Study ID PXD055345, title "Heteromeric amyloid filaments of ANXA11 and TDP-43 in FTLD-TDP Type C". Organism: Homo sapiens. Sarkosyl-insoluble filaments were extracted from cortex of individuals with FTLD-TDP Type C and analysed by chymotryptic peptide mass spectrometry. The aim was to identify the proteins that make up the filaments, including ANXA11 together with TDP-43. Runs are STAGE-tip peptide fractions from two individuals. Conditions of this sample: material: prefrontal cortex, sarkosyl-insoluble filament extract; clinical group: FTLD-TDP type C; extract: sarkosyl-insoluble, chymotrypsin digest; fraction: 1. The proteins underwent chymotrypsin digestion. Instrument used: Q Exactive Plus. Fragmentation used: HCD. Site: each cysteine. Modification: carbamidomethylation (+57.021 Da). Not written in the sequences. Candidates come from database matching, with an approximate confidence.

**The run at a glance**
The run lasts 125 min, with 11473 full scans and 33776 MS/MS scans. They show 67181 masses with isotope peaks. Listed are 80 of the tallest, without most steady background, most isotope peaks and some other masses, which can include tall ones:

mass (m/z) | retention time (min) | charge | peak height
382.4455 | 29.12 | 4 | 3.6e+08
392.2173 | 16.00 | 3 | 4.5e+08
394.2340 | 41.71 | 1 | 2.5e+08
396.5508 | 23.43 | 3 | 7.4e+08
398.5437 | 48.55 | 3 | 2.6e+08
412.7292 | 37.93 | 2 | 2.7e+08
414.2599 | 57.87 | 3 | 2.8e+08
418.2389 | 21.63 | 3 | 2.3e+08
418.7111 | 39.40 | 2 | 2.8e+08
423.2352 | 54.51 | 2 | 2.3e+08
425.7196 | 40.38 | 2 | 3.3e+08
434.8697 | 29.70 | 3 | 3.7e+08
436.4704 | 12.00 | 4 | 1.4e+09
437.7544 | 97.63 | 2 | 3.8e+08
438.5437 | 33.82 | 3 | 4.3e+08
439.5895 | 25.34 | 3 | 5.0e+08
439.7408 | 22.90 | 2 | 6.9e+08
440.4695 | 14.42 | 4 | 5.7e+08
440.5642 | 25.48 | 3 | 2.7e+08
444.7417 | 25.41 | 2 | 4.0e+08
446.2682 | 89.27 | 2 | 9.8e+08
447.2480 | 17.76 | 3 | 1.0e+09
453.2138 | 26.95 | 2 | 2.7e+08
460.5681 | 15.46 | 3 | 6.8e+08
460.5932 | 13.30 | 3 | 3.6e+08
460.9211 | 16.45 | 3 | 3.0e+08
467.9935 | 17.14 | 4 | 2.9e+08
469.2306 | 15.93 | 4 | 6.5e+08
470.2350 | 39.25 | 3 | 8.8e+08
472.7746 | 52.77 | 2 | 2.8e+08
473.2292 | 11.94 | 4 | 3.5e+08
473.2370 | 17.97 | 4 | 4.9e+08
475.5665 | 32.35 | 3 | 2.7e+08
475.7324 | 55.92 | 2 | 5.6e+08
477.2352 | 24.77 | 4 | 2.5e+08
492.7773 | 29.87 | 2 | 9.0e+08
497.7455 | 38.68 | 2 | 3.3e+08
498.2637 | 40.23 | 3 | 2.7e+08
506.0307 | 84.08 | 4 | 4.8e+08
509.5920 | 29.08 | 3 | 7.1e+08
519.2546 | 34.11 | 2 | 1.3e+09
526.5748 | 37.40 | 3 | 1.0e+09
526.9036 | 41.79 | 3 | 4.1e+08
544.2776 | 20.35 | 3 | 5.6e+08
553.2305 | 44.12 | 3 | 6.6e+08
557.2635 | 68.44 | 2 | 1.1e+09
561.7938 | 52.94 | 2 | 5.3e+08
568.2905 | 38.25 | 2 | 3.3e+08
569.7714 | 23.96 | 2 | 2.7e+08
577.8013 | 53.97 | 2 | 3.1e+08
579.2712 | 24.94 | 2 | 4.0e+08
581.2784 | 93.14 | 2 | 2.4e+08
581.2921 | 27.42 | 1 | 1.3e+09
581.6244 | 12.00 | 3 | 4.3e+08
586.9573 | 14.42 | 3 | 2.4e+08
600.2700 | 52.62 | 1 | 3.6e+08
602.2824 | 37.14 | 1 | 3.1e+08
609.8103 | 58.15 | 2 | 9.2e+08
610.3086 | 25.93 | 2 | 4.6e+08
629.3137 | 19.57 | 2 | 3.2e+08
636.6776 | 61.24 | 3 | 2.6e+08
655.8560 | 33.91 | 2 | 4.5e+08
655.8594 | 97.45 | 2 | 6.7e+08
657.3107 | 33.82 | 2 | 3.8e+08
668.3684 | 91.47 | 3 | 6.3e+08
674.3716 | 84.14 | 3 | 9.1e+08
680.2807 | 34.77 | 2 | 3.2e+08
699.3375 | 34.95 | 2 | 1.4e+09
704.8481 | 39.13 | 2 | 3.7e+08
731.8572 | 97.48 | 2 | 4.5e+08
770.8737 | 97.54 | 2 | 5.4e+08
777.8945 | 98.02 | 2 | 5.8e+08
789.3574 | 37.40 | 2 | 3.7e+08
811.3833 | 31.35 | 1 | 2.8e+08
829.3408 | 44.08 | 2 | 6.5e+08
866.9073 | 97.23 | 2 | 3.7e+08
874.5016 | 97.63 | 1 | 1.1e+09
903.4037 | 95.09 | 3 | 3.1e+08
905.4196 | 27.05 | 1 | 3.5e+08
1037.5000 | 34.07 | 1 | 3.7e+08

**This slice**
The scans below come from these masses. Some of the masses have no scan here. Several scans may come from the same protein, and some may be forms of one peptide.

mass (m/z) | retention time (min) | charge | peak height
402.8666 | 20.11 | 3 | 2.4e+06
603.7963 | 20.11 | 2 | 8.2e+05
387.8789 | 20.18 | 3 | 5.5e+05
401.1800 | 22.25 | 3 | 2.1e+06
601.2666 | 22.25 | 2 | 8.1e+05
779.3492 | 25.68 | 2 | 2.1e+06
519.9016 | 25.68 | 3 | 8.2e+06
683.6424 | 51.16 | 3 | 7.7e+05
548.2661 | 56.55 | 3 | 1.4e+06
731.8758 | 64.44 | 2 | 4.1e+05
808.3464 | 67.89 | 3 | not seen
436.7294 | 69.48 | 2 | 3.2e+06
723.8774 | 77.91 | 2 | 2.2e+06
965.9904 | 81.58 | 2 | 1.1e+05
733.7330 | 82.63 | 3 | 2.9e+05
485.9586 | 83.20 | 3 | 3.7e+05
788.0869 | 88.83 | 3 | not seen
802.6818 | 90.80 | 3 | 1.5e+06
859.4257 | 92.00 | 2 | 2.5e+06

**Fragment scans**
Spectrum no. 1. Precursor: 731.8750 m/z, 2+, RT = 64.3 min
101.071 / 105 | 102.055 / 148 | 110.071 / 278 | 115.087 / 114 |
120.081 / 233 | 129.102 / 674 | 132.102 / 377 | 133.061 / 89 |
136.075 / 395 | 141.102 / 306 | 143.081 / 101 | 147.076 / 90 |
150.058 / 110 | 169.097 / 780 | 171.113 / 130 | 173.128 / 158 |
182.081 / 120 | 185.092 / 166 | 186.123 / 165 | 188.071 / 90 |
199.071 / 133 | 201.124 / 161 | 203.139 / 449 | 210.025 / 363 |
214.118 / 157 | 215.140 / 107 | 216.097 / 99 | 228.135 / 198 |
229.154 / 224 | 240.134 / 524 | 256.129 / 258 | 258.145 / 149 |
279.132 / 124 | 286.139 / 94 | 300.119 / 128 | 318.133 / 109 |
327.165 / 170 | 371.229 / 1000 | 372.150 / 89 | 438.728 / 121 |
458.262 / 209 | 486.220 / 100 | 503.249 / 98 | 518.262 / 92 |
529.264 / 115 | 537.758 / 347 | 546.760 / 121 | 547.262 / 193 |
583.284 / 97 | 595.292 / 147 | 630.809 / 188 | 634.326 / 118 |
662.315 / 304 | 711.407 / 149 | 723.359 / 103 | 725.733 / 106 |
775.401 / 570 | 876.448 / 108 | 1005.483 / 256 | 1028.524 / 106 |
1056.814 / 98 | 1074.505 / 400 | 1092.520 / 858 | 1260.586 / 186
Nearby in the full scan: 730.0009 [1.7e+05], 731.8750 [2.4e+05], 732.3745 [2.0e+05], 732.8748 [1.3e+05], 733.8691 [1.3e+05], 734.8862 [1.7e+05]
Fragment assignments:
mz,ion
132.102,y1
203.139,y2
371.229,y4
458.262,y5
258.145,b2
662.315,b6
775.401,b7
876.448,b8
438.728,b8++
1005.483,b9
503.249,b9++
1092.520,b10
546.760,b10++
595.292,b11++
630.809,b12++
240.134,b2-H2O
711.407,b7-CH4SO
1028.524,b10-CH4SO
1074.505,b10-H2O
537.758,b10-H2O++
634.326,a6
723.359,p-NH3++
115.087,int. AA-CO
141.102,int. PA-CO
143.081,int. AA
169.097,int. PA
185.092,int. SP
215.140,int. IT
256.129,int. SPA
327.165,int. SPAA
102.055,imm. E
Match: KEASM(+15.99)VITESPAAL, probability 99%
Source protein: Stomatin (STOM, P27105)

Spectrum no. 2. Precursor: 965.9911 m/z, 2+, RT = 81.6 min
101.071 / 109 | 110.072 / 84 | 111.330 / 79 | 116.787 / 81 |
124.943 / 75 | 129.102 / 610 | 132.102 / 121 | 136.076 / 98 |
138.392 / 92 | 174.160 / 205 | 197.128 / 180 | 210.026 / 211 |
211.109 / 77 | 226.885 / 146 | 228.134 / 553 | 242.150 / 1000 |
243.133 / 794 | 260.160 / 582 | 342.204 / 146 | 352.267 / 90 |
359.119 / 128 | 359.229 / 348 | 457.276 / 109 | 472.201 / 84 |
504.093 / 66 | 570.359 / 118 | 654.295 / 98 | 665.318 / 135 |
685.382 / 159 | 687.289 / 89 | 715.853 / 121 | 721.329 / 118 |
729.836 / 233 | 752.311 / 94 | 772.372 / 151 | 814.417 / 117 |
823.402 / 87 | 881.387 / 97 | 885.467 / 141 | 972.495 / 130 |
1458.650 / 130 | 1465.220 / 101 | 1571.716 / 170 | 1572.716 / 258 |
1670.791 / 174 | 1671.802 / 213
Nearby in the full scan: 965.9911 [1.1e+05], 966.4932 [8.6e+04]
Fragment assignments:
mz,ion
132.102,y1
260.160,y2
359.229,y3
457.276,b4
570.359,b5
685.382,b6
814.417,b7
885.467,b8
972.495,b9
665.318,b13++
1458.650,b14
729.836,b14++
242.150,y2-H2O
243.133,y2-NH3
342.204,y3-NH3
721.329,b14-NH3++
359.119,int. NDE
472.201,int. NDEI
101.071,imm. Q
Match: LSKQLDEASGANDEIVQL isolated at M+1, probability 99%
Source protein: Citron Rho-interacting kinase (CIT, O14578)

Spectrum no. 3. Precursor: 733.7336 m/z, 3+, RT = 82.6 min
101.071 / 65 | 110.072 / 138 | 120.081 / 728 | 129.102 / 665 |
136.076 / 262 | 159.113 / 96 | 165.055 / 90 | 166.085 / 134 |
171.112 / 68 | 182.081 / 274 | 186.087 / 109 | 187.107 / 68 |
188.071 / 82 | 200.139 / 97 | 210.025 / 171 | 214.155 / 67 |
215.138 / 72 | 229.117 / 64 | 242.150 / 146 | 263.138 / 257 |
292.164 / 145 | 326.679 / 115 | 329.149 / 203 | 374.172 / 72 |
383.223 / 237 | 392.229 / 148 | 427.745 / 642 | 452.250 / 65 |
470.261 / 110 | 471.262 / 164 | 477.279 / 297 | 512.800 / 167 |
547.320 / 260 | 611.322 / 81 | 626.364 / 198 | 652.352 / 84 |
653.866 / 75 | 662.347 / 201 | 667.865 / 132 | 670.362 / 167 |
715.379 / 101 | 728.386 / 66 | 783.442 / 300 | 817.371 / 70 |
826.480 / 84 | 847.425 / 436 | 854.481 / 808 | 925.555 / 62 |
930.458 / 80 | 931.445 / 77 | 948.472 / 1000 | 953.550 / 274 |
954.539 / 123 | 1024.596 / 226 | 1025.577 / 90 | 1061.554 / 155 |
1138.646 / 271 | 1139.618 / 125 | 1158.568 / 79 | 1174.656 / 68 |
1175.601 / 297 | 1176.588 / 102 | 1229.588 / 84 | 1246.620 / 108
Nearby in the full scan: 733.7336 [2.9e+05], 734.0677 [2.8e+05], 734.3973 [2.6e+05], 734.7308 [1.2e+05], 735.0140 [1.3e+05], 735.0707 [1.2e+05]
Fragment assignments:
mz,ion
547.320,y5
662.347,y6
847.425,y8
948.472,y9
1061.554,y10
1175.601,y11
1246.620,y12
670.362,b6
783.442,b7
392.229,b7++
854.481,b8
427.745,b8++
953.550,b9
477.279,b9++
1024.596,b10
512.800,b10++
1138.646,b11
626.364,b12++
715.379,y7-H2O
930.458,y9-H2O
931.445,y9-NH3
1158.568,y11-NH3
120.081,b2-NH3++
652.352,b6-H2O
326.679,b6-H2O++
383.223,b7-H2O++
925.555,a9
171.112,int. AV
186.087,int. NA
215.138,int. TL
242.150,int. AVA
101.071,imm. Q
Match: RVQNATLAVANITNADSATRL, probability 99%
Source protein: Stomatin (STOM, P27105)

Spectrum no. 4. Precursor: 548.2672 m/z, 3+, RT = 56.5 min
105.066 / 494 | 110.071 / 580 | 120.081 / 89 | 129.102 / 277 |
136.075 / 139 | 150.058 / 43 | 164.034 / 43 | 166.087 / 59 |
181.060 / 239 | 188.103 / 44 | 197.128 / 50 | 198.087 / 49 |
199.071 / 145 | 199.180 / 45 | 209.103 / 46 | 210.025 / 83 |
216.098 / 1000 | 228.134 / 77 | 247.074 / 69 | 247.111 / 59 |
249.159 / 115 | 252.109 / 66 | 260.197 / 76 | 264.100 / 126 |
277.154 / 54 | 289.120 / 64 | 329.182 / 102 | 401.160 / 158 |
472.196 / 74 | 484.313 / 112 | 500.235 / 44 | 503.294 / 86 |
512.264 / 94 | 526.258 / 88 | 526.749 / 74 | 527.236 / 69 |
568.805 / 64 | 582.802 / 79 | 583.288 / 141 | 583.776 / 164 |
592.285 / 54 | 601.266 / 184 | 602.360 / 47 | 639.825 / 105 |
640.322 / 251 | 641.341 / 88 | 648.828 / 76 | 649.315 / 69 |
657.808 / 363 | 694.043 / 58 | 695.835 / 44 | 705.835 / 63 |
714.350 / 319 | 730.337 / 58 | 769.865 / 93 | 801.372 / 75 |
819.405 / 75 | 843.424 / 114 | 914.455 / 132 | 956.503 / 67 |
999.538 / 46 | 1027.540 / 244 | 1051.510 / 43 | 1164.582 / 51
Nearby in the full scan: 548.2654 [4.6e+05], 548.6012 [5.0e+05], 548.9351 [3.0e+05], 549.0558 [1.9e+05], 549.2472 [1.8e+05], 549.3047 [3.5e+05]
Fragment assignments:
mz,ion
150.058,y1
264.100,y2
401.160,y3
472.196,y4
500.235,y8++
601.266,y10++
657.808,y11++
714.350,y12++
216.098,b2
329.182,b3
247.074,y2-NH3
705.835,y12-NH3++
769.865,y13-NH3++
198.087,b2-H2O
199.071,b2-NH3
188.103,a2
209.103,int. AH
252.109,int. HN
110.071,imm. H
Match: SQILSDREEIAHNM, probability 99%
Source protein: Stomatin (STOM, P27105)

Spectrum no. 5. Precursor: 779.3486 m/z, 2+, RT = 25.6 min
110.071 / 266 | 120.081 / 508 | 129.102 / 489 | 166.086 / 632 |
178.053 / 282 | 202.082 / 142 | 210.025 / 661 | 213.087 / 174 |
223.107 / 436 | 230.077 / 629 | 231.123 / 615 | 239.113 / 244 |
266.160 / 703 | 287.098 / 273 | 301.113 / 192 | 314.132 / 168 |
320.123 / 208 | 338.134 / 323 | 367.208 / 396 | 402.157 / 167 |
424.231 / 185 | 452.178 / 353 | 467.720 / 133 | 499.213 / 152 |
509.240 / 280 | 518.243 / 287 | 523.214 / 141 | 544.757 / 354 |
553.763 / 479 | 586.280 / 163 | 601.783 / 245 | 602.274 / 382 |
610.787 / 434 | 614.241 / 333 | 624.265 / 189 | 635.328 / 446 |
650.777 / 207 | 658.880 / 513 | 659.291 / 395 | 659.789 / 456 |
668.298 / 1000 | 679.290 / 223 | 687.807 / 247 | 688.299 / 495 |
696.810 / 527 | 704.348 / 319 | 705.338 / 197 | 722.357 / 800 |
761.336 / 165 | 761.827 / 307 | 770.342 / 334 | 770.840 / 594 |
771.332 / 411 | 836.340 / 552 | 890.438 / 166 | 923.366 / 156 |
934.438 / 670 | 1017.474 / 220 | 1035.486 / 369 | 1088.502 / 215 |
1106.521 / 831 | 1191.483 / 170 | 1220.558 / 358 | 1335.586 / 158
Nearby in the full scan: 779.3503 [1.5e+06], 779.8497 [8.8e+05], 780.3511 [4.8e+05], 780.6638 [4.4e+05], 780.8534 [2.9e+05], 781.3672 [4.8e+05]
Fragment assignments:
mz,ion
166.086,y1
223.107,y2
338.134,y3
452.178,y4
523.214,y5
624.265,y6
836.340,y8
923.366,y9
1191.483,y12
266.160,b2
367.208,b3
424.231,b4
635.328,b6
722.357,b7
934.438,b9
467.720,b9++
1035.486,b10
518.243,b10++
1106.521,b11
553.763,b11++
1220.558,b12
610.787,b12++
1335.586,b13
668.298,b13++
696.810,b14++
320.123,y3-H2O
704.348,b7-H2O
705.338,b7-NH3
1017.474,b10-H2O
509.240,b10-H2O++
1088.502,b11-H2O
544.757,b11-H2O++
601.783,b12-H2O++
602.274,b12-NH3++
659.291,b13-H2O++
659.789,b13-NH3++
687.807,b14-H2O++
688.299,b14-NH3++
770.342,p-H2O++
770.840,p-NH3++
202.082,int. NS
213.087,int. PD
230.077,int. ND
239.113,int. HT
287.098,int. NDG
301.113,int. AND
314.132,int. PDT
499.213,int. PDTAN
614.241,int. PDTAND
110.071,imm. H
120.081,imm. F
Match: KHTGPNSPDTANDGF, probability 99%
Source protein: Heterogeneous nuclear ribonucleoprotein H (HNRNPH1, P31943) (or a close relative)

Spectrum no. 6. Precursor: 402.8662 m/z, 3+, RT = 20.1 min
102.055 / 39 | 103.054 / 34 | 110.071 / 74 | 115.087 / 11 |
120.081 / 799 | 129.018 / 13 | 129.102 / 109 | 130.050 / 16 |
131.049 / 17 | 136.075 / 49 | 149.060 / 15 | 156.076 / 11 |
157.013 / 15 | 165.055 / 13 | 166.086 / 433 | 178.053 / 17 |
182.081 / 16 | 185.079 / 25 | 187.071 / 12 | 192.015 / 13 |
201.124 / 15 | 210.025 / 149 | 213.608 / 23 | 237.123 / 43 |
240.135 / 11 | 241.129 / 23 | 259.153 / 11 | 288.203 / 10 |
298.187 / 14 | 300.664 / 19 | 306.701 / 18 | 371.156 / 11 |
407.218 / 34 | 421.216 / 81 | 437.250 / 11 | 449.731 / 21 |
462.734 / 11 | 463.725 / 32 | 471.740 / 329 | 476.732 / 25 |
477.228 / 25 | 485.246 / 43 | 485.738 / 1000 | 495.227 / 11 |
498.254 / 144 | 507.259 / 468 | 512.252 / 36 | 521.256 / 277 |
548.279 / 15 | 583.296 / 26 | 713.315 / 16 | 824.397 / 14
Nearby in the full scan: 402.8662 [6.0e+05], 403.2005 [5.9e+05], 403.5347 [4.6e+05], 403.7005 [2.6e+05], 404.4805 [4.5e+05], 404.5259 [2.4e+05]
Fragment assignments:
mz,ion
166.086,y1
237.123,y2
300.664,b5++
421.216,b8++
485.738,b9++
521.256,b10++
241.129,b2-NH3
213.608,b4-H2O++
583.296,b5-NH3
824.397,b8-NH3
476.732,b9-H2O++
477.228,b9-NH3++
512.252,b10-H2O++
187.071,int. EG
371.156,int. PSGE
102.055,imm. E
120.081,imm. F
Match: TREGRPSGEAF, probability 90%
Source protein: Heterogeneous nuclear ribonucleoprotein H (HNRNPH1, P31943) (or a close relative)

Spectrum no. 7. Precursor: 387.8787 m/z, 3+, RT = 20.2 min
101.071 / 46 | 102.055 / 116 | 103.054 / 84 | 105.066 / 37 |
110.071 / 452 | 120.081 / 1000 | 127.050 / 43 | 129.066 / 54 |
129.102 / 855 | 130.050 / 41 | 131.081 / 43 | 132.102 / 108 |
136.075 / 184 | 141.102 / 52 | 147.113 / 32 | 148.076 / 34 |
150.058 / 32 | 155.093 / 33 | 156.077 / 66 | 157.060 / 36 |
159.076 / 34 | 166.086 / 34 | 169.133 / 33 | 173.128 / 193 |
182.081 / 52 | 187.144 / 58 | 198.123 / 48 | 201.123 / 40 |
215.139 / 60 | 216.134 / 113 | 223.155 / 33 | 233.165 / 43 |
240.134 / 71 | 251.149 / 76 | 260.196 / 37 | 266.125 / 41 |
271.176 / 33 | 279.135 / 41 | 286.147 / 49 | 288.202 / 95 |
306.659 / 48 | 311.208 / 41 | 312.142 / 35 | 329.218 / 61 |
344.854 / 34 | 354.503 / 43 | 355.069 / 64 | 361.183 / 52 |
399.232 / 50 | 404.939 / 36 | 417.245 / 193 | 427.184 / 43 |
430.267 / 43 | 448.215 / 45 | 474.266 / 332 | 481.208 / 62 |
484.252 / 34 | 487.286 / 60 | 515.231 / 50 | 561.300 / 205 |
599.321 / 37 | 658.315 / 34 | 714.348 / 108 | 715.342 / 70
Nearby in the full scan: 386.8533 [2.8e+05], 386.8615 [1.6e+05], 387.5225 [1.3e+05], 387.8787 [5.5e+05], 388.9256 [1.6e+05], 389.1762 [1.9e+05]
Fragment assignments:
mz,ion
132.102,y1
288.202,y2
417.245,y3
474.266,y4
561.300,y5
216.134,b2
329.218,b3
430.267,b4
487.286,b5
271.176,y2-NH3
399.232,y3-H2O
658.315,y6-NH3
714.348,y7-H2O
715.342,y7-NH3
198.123,b2-H2O
311.208,b3-H2O
102.055,imm. E
Match: SKITGNSGERL, probability 99%
Source protein: Copper chaperone for superoxide dismutase (CCS, O14618)

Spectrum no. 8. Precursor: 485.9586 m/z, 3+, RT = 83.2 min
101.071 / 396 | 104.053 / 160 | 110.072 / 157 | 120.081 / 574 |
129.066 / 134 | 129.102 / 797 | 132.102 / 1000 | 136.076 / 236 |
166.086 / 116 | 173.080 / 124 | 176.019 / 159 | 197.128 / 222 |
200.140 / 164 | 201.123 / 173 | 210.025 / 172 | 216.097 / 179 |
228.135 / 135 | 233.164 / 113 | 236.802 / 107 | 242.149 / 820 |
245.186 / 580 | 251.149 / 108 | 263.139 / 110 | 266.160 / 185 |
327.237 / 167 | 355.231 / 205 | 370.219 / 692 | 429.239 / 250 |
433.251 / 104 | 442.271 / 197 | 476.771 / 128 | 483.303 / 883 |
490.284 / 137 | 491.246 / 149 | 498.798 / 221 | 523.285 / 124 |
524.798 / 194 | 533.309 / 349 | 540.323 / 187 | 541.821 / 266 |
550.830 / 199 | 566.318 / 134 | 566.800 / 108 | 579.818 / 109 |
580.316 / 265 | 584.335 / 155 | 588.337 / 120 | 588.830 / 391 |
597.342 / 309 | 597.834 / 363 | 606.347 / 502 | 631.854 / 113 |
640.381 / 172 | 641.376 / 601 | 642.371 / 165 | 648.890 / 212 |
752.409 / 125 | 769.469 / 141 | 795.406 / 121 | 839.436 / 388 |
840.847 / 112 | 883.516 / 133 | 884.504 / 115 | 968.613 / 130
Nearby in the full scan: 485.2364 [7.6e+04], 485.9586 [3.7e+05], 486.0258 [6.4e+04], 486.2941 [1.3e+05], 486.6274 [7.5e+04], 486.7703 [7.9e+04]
Fragment assignments:
mz,ion
132.102,y1
245.186,y2
370.219,b3
483.303,b4
540.323,b5
641.376,b6
769.469,b7
883.516,b8
498.798,b9++
606.347,b11++
355.231,y3-H2O
442.271,y4-H2O
433.251,b8-H2O++
490.284,b9-NH3++
533.309,b10-H2O++
597.342,b11-H2O++
597.834,b11-NH3++
101.071,imm. Q
Match: RNVLGTKNLSQIL, probability 99%
Source protein: Stomatin (STOM, P27105)

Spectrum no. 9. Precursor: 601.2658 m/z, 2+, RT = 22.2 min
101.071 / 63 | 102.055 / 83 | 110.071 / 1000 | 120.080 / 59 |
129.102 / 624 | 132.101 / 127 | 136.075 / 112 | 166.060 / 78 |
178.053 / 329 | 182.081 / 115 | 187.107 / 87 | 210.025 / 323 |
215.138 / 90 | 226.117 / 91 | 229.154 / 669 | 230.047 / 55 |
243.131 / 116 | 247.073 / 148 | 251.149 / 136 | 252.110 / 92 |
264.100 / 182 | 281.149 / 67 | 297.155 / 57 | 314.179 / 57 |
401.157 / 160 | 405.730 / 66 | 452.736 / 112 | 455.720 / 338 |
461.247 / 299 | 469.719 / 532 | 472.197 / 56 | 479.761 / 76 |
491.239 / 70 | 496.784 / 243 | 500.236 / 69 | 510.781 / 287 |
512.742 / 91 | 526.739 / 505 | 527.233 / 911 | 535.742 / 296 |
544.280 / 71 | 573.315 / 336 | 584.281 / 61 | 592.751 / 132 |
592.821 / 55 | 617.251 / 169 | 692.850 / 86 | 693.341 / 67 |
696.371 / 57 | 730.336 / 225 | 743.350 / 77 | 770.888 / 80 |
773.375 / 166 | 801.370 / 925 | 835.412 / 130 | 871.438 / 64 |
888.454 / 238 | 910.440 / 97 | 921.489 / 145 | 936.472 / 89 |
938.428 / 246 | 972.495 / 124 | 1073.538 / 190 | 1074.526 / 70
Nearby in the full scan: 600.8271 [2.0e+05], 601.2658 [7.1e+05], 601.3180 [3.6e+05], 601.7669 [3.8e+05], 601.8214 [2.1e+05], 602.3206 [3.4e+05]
Relative to scan 4, this peptide measures about 441.26 Da lighter. The peaks in common include scan 4's y2, y3, y4 and y8++.
Fragment assignments:
mz,ion
264.100,y2
401.157,y3
472.197,y4
500.236,y8++
617.251,b5
730.336,b6
801.370,b7
938.428,b8
469.719,b8++
526.739,b9++
247.073,y2-NH3
773.375,a7
910.440,a8
592.751,p-NH3++
102.055,imm. E
110.071,imm. H
Match: SDREEIAHNM, probability 99%
Source protein: Stomatin (STOM, P27105)

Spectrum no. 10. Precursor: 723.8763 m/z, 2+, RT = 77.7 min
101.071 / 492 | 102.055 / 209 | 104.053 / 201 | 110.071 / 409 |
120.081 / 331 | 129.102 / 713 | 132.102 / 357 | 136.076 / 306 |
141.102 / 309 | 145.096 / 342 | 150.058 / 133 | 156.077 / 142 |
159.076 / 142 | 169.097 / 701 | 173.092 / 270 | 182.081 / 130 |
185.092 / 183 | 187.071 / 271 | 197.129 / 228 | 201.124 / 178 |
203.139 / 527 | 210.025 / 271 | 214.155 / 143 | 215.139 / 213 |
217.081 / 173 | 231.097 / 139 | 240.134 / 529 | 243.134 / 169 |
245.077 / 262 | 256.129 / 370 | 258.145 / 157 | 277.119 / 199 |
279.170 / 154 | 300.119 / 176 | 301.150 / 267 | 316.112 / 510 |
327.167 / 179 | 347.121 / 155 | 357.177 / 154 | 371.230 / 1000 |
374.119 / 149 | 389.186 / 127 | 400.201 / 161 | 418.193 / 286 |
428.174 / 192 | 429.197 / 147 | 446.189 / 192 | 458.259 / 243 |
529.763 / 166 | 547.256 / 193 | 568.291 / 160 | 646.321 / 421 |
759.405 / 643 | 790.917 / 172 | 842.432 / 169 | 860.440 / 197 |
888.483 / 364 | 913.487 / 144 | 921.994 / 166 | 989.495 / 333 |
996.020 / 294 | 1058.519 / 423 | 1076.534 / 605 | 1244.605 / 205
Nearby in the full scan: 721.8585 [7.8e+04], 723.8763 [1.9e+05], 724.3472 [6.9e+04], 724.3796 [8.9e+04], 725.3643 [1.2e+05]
Against scan 1, the neutral mass is about 16.00 Da lighter. The peaks in common include that scan's b2, y1, y2, y4 and y5. Shifted by that mass: that scan's b6 to 646.321, b7 to 759.405, b9 to 989.495, b10 to 1076.534.
Fragment assignments:
mz,ion
132.102,y1
203.139,y2
371.230,y4
458.259,y5
258.145,b2
547.256,b5
646.321,b6
759.405,b7
989.495,b9
1076.534,b10
1244.605,b12
240.134,b2-H2O
842.432,b8-H2O
1058.519,b10-H2O
529.763,b10-H2O++
256.129,int. SPA
327.167,int. SPAA
389.186,int. ASMV
102.055,imm. E
104.053,imm. M
Match: KEASMVITESPAAL, probability 99%
Source protein: Stomatin (STOM, P27105)

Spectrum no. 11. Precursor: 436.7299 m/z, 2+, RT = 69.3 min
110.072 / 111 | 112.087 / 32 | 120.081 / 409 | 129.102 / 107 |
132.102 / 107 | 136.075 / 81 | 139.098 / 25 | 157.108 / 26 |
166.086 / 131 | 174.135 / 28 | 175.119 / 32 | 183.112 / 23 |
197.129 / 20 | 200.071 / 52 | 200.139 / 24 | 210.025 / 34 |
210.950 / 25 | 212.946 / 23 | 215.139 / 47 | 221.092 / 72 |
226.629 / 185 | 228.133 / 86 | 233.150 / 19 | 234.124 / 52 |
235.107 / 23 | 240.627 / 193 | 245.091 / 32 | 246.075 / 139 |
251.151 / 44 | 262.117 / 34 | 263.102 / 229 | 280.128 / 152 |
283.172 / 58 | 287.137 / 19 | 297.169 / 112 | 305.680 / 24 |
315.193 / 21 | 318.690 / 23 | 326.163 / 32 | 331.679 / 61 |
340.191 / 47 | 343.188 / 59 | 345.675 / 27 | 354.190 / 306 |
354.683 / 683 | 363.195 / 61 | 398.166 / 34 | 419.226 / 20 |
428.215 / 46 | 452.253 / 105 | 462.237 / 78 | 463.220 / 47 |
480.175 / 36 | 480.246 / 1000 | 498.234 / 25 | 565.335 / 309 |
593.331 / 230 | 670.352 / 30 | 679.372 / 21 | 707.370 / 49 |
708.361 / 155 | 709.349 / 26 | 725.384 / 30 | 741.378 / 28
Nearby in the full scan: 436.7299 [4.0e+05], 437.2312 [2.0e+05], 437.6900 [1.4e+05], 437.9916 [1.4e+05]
Fragment assignments: none
Match: not identified

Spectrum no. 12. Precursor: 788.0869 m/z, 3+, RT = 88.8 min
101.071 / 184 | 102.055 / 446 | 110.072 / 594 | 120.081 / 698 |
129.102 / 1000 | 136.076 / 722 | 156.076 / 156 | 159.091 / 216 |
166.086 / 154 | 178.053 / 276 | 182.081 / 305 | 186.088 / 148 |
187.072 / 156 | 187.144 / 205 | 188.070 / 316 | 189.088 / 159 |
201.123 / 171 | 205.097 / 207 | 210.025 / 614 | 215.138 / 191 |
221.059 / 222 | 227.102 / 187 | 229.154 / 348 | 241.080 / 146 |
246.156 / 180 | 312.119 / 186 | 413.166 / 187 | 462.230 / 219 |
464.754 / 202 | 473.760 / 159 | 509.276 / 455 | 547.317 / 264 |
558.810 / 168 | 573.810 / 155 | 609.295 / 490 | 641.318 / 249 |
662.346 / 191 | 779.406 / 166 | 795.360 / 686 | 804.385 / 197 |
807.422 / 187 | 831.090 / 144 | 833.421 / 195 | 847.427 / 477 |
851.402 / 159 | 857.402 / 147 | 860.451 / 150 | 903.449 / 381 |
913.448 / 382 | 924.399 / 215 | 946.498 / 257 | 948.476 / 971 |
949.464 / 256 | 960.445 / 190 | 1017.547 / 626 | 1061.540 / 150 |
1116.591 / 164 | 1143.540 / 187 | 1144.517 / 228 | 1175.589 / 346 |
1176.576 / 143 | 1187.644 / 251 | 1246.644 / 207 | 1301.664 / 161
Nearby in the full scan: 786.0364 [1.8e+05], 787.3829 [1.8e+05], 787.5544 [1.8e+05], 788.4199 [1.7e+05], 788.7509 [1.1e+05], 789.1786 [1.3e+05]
Against scan 3, the neutral mass is about 163.06 Da heavier. Recurring here: scan 3's y5, y6, y8, y9, y10, y11 and y12. Moved by the same mass, divided by the ion's charge: scan 3's b6 to 833.421 (b7 here), b7 to 946.498 (b8 here), b7++ to 473.760 (b8++ here), b8 to 1017.547 (b9 here), b8++ to 509.276 (b9++ here).
Fragment assignments:
mz,ion
547.317,y5
662.346,y6
847.427,y8
948.476,y9
1061.540,y10
1175.589,y11
1246.644,y12
833.421,b7
946.498,b8
473.760,b8++
1017.547,b9
509.276,b9++
558.810,b10++
1187.644,b11
807.422,y16-NH3++
464.754,b8-H2O++
101.071,imm. Q
136.076,imm. Y
Match: YRVQNATLAVANITNADSATRL, probability 90%
Source protein: Stomatin (STOM, P27105)

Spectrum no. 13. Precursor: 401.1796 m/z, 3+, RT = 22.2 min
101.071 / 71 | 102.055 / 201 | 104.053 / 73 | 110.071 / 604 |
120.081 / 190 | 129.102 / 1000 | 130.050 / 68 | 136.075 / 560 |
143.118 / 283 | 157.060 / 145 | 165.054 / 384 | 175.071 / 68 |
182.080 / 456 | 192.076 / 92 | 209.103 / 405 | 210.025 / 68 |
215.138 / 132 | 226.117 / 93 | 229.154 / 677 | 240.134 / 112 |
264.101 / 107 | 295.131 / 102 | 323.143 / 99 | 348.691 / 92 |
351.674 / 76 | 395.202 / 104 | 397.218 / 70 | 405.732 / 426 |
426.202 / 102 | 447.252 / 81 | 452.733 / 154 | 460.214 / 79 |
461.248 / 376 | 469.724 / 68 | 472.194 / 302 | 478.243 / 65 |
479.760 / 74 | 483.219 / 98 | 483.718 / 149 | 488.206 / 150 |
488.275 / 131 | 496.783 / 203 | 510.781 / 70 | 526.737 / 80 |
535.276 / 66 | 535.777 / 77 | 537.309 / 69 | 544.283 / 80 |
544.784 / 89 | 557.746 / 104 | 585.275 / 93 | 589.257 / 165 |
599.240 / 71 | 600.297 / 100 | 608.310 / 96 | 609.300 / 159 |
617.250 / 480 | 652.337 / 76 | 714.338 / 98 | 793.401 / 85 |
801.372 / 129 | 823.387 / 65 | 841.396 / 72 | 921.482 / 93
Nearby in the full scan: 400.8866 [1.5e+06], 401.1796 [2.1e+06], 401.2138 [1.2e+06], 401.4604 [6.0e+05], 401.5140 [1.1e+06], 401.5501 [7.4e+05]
Same neutral mass as scan 9, at another charge and at about the same time. The peaks in common include scan 9's b5, b7, b8++, b9++, y2 and y4.
Fragment assignments:
mz,ion
264.101,y2
472.194,y4
585.275,y5
557.746,y9++
488.206,b4
617.250,b5
801.372,b7
469.724,b8++
526.737,b9++
599.240,b5-H2O
175.071,a2
460.214,a4
589.257,a5
323.143,int. AHN
102.055,imm. E
104.053,imm. M
110.071,imm. H
Match: SDREEIAHNM, probability 99%
Source protein: Stomatin (STOM, P27105)

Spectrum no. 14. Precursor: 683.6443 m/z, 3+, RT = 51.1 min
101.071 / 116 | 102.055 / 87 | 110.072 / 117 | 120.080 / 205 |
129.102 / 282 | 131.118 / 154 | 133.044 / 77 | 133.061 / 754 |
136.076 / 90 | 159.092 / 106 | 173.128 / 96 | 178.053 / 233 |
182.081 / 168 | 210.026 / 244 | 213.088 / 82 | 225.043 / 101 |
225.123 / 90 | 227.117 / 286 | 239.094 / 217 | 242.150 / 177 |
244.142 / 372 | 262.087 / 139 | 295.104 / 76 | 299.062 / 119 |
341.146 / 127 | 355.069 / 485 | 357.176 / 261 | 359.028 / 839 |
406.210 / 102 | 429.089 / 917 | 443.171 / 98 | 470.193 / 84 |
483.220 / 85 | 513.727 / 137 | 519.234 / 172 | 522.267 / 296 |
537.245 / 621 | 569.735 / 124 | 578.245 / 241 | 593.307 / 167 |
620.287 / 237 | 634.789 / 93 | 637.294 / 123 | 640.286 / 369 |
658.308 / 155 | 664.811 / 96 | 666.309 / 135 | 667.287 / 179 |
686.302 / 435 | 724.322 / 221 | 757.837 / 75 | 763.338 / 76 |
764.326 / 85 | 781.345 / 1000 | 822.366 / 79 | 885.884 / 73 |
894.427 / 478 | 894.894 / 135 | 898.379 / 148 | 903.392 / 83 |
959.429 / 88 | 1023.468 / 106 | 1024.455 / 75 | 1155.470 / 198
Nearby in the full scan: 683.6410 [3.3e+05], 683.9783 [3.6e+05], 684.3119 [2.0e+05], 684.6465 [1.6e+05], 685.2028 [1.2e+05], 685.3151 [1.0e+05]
Fragment assignments:
mz,ion
522.267,y4
637.294,y5
724.322,y6
781.345,y7
894.427,y8
1023.468,y9
903.392,y16++
244.142,b2
686.302,b6
898.379,b8
513.727,b9++
1155.470,b10
578.245,b10++
634.789,b11++
764.326,b14++
763.338,y7-H2O
894.894,y16-NH3++
227.117,b2-NH3
569.735,b10-NH3++
658.308,a6
341.146,int. QPD
443.171,int. PGCQ
101.071,imm. Q
102.055,imm. E
120.080,imm. F
133.044,imm. C(cam)
Match: SRPGCQPDQELGSDERAF, probability 90%
Source protein: Ryanodine receptor 2 (RYR2, Q92736)

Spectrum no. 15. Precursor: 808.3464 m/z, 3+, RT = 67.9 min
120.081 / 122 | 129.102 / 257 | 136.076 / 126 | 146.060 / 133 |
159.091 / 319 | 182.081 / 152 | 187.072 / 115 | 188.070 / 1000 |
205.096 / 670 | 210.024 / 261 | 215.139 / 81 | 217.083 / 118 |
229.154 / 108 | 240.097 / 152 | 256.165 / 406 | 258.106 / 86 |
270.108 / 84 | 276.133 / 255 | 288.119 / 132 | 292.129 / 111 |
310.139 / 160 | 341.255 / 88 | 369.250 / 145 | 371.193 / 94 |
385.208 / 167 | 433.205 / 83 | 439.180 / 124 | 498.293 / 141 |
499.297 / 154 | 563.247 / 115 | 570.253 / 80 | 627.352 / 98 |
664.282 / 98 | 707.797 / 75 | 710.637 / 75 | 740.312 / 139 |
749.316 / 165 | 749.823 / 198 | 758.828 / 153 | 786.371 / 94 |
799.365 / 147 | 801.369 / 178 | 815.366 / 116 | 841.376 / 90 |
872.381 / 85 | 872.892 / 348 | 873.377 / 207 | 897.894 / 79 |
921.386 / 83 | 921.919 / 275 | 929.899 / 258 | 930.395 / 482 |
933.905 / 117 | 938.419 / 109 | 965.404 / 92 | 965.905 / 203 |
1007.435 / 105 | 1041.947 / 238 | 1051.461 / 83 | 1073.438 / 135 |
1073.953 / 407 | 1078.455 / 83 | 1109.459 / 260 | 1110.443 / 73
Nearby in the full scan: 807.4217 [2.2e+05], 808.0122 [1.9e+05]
Fragment assignments:
mz,ion
205.096,y1
276.133,y2
563.247,y5
1007.435,y9
801.369,b7
938.419,b8
664.282,b11++
707.797,b12++
872.381,b15++
929.899,b16++
965.404,b17++
1073.438,b19++
749.316,b13-H2O++
749.823,b13-NH3++
921.386,b16-NH3++
270.108,int. DAT-H2O
288.119,int. DAT
159.091,imm. W
930.395,b16++ M+1
965.905,b17++ M+1
Match: SDREEIAHNM(+15.99)QSTLDDATDAW isolated at M+2, probability 85%
Source protein: Stomatin (STOM, P27105)

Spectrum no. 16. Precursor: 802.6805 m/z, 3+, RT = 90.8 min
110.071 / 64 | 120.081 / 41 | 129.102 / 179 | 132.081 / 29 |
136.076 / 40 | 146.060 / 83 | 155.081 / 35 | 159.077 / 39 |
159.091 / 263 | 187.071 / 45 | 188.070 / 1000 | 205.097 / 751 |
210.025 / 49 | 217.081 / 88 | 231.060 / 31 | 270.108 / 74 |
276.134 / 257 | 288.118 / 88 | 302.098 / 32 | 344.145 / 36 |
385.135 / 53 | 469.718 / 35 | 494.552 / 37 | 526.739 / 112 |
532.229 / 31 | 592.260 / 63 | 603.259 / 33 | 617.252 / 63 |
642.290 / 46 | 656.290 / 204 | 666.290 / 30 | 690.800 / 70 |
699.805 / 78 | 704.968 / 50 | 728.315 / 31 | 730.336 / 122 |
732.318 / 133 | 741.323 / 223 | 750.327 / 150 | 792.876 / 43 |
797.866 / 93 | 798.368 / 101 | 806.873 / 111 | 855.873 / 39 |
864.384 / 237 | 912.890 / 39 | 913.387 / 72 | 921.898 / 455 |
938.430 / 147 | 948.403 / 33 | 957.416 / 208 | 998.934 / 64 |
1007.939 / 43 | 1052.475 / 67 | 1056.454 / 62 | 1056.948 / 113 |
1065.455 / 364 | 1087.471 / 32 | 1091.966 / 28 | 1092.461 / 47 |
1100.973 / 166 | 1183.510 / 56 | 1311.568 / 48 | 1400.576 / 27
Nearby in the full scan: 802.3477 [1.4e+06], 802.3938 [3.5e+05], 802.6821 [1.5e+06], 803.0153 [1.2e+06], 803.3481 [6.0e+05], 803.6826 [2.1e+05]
Fragment assignments:
mz,ion
205.097,y1
276.134,y2
617.252,b5
730.336,b6
938.430,b8
469.718,b8++
1052.475,b9
526.739,b9++
1183.510,b10
592.260,b10++
1311.568,b11
656.290,b11++
699.805,b12++
750.327,b13++
806.873,b14++
864.384,b15++
921.898,b16++
957.416,b17++
1007.939,b18++
1065.455,b19++
1100.973,b20++
690.800,b12-H2O++
741.323,b13-H2O++
797.866,b14-H2O++
855.873,b15-NH3++
912.890,b16-H2O++
913.387,b16-NH3++
948.403,b17-H2O++
998.934,b18-H2O++
1056.454,b19-H2O++
1056.948,b19-NH3++
1091.966,b20-H2O++
1092.461,b20-NH3++
159.077,int. DA-CO
187.071,int. DA
217.081,int. TD
231.060,int. DD
270.108,int. DAT-H2O
288.118,int. DAT
302.098,int. DDA
344.145,int. LDD
110.071,imm. H
159.091,imm. W
798.368,b14-H2O++ M+1
Match: SDREEIAHNMQSTLDDATDAW isolated at M+1, probability 99%
Source protein: Stomatin (STOM, P27105)

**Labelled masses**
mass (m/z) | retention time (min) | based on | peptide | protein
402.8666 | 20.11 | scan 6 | TREGRPSGEAF | HNRNPH1 (or a close relative)
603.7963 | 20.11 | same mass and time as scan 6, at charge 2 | TREGRPSGEAF | HNRNPH1 (or a close relative)
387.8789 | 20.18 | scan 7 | SKITGNSGERL | CCS
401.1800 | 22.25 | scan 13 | SDREEIAHNM | STOM
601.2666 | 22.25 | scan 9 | SDREEIAHNM | STOM
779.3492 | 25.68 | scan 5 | KHTGPNSPDTANDGF | HNRNPH1 (or a close relative)
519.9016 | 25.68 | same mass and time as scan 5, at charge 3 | KHTGPNSPDTANDGF | HNRNPH1 (or a close relative)
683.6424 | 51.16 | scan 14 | SRPGCQPDQELGSDERAF | RYR2
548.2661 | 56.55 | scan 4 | SQILSDREEIAHNM | STOM
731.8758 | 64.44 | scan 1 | KEASM(+15.99)VITESPAAL | STOM
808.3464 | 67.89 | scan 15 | SDREEIAHNM(+15.99)QSTLDDATDAW isolated at M+2 | STOM
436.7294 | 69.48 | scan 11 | no label | -
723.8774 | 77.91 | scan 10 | KEASMVITESPAAL | STOM
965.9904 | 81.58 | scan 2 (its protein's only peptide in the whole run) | LSKQLDEASGANDEIVQL isolated at M+1 | CIT (rests on one peptide)
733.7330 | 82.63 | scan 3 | RVQNATLAVANITNADSATRL | STOM
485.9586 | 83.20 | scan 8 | RNVLGTKNLSQIL | STOM
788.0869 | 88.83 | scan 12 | YRVQNATLAVANITNADSATRL | STOM
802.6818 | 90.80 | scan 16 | SDREEIAHNMQSTLDDATDAW isolated at M+1 | STOM
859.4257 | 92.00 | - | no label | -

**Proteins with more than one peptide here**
- Scans 1, 3, 4, 8, 9, 10, 12, 13, 15 and 16: 7 peptides of Stomatin (STOM, P27105). These scans cover residues 124-145, 152-185 and 235-248 of its 288 residues.
- Scans 5 and 6: 2 peptides of Heterogeneous nuclear ribonucleoprotein H (HNRNPH1, P31943). These scans cover residues 48-58 and 98-112 of its 449 residues. Each could also come from a close relative.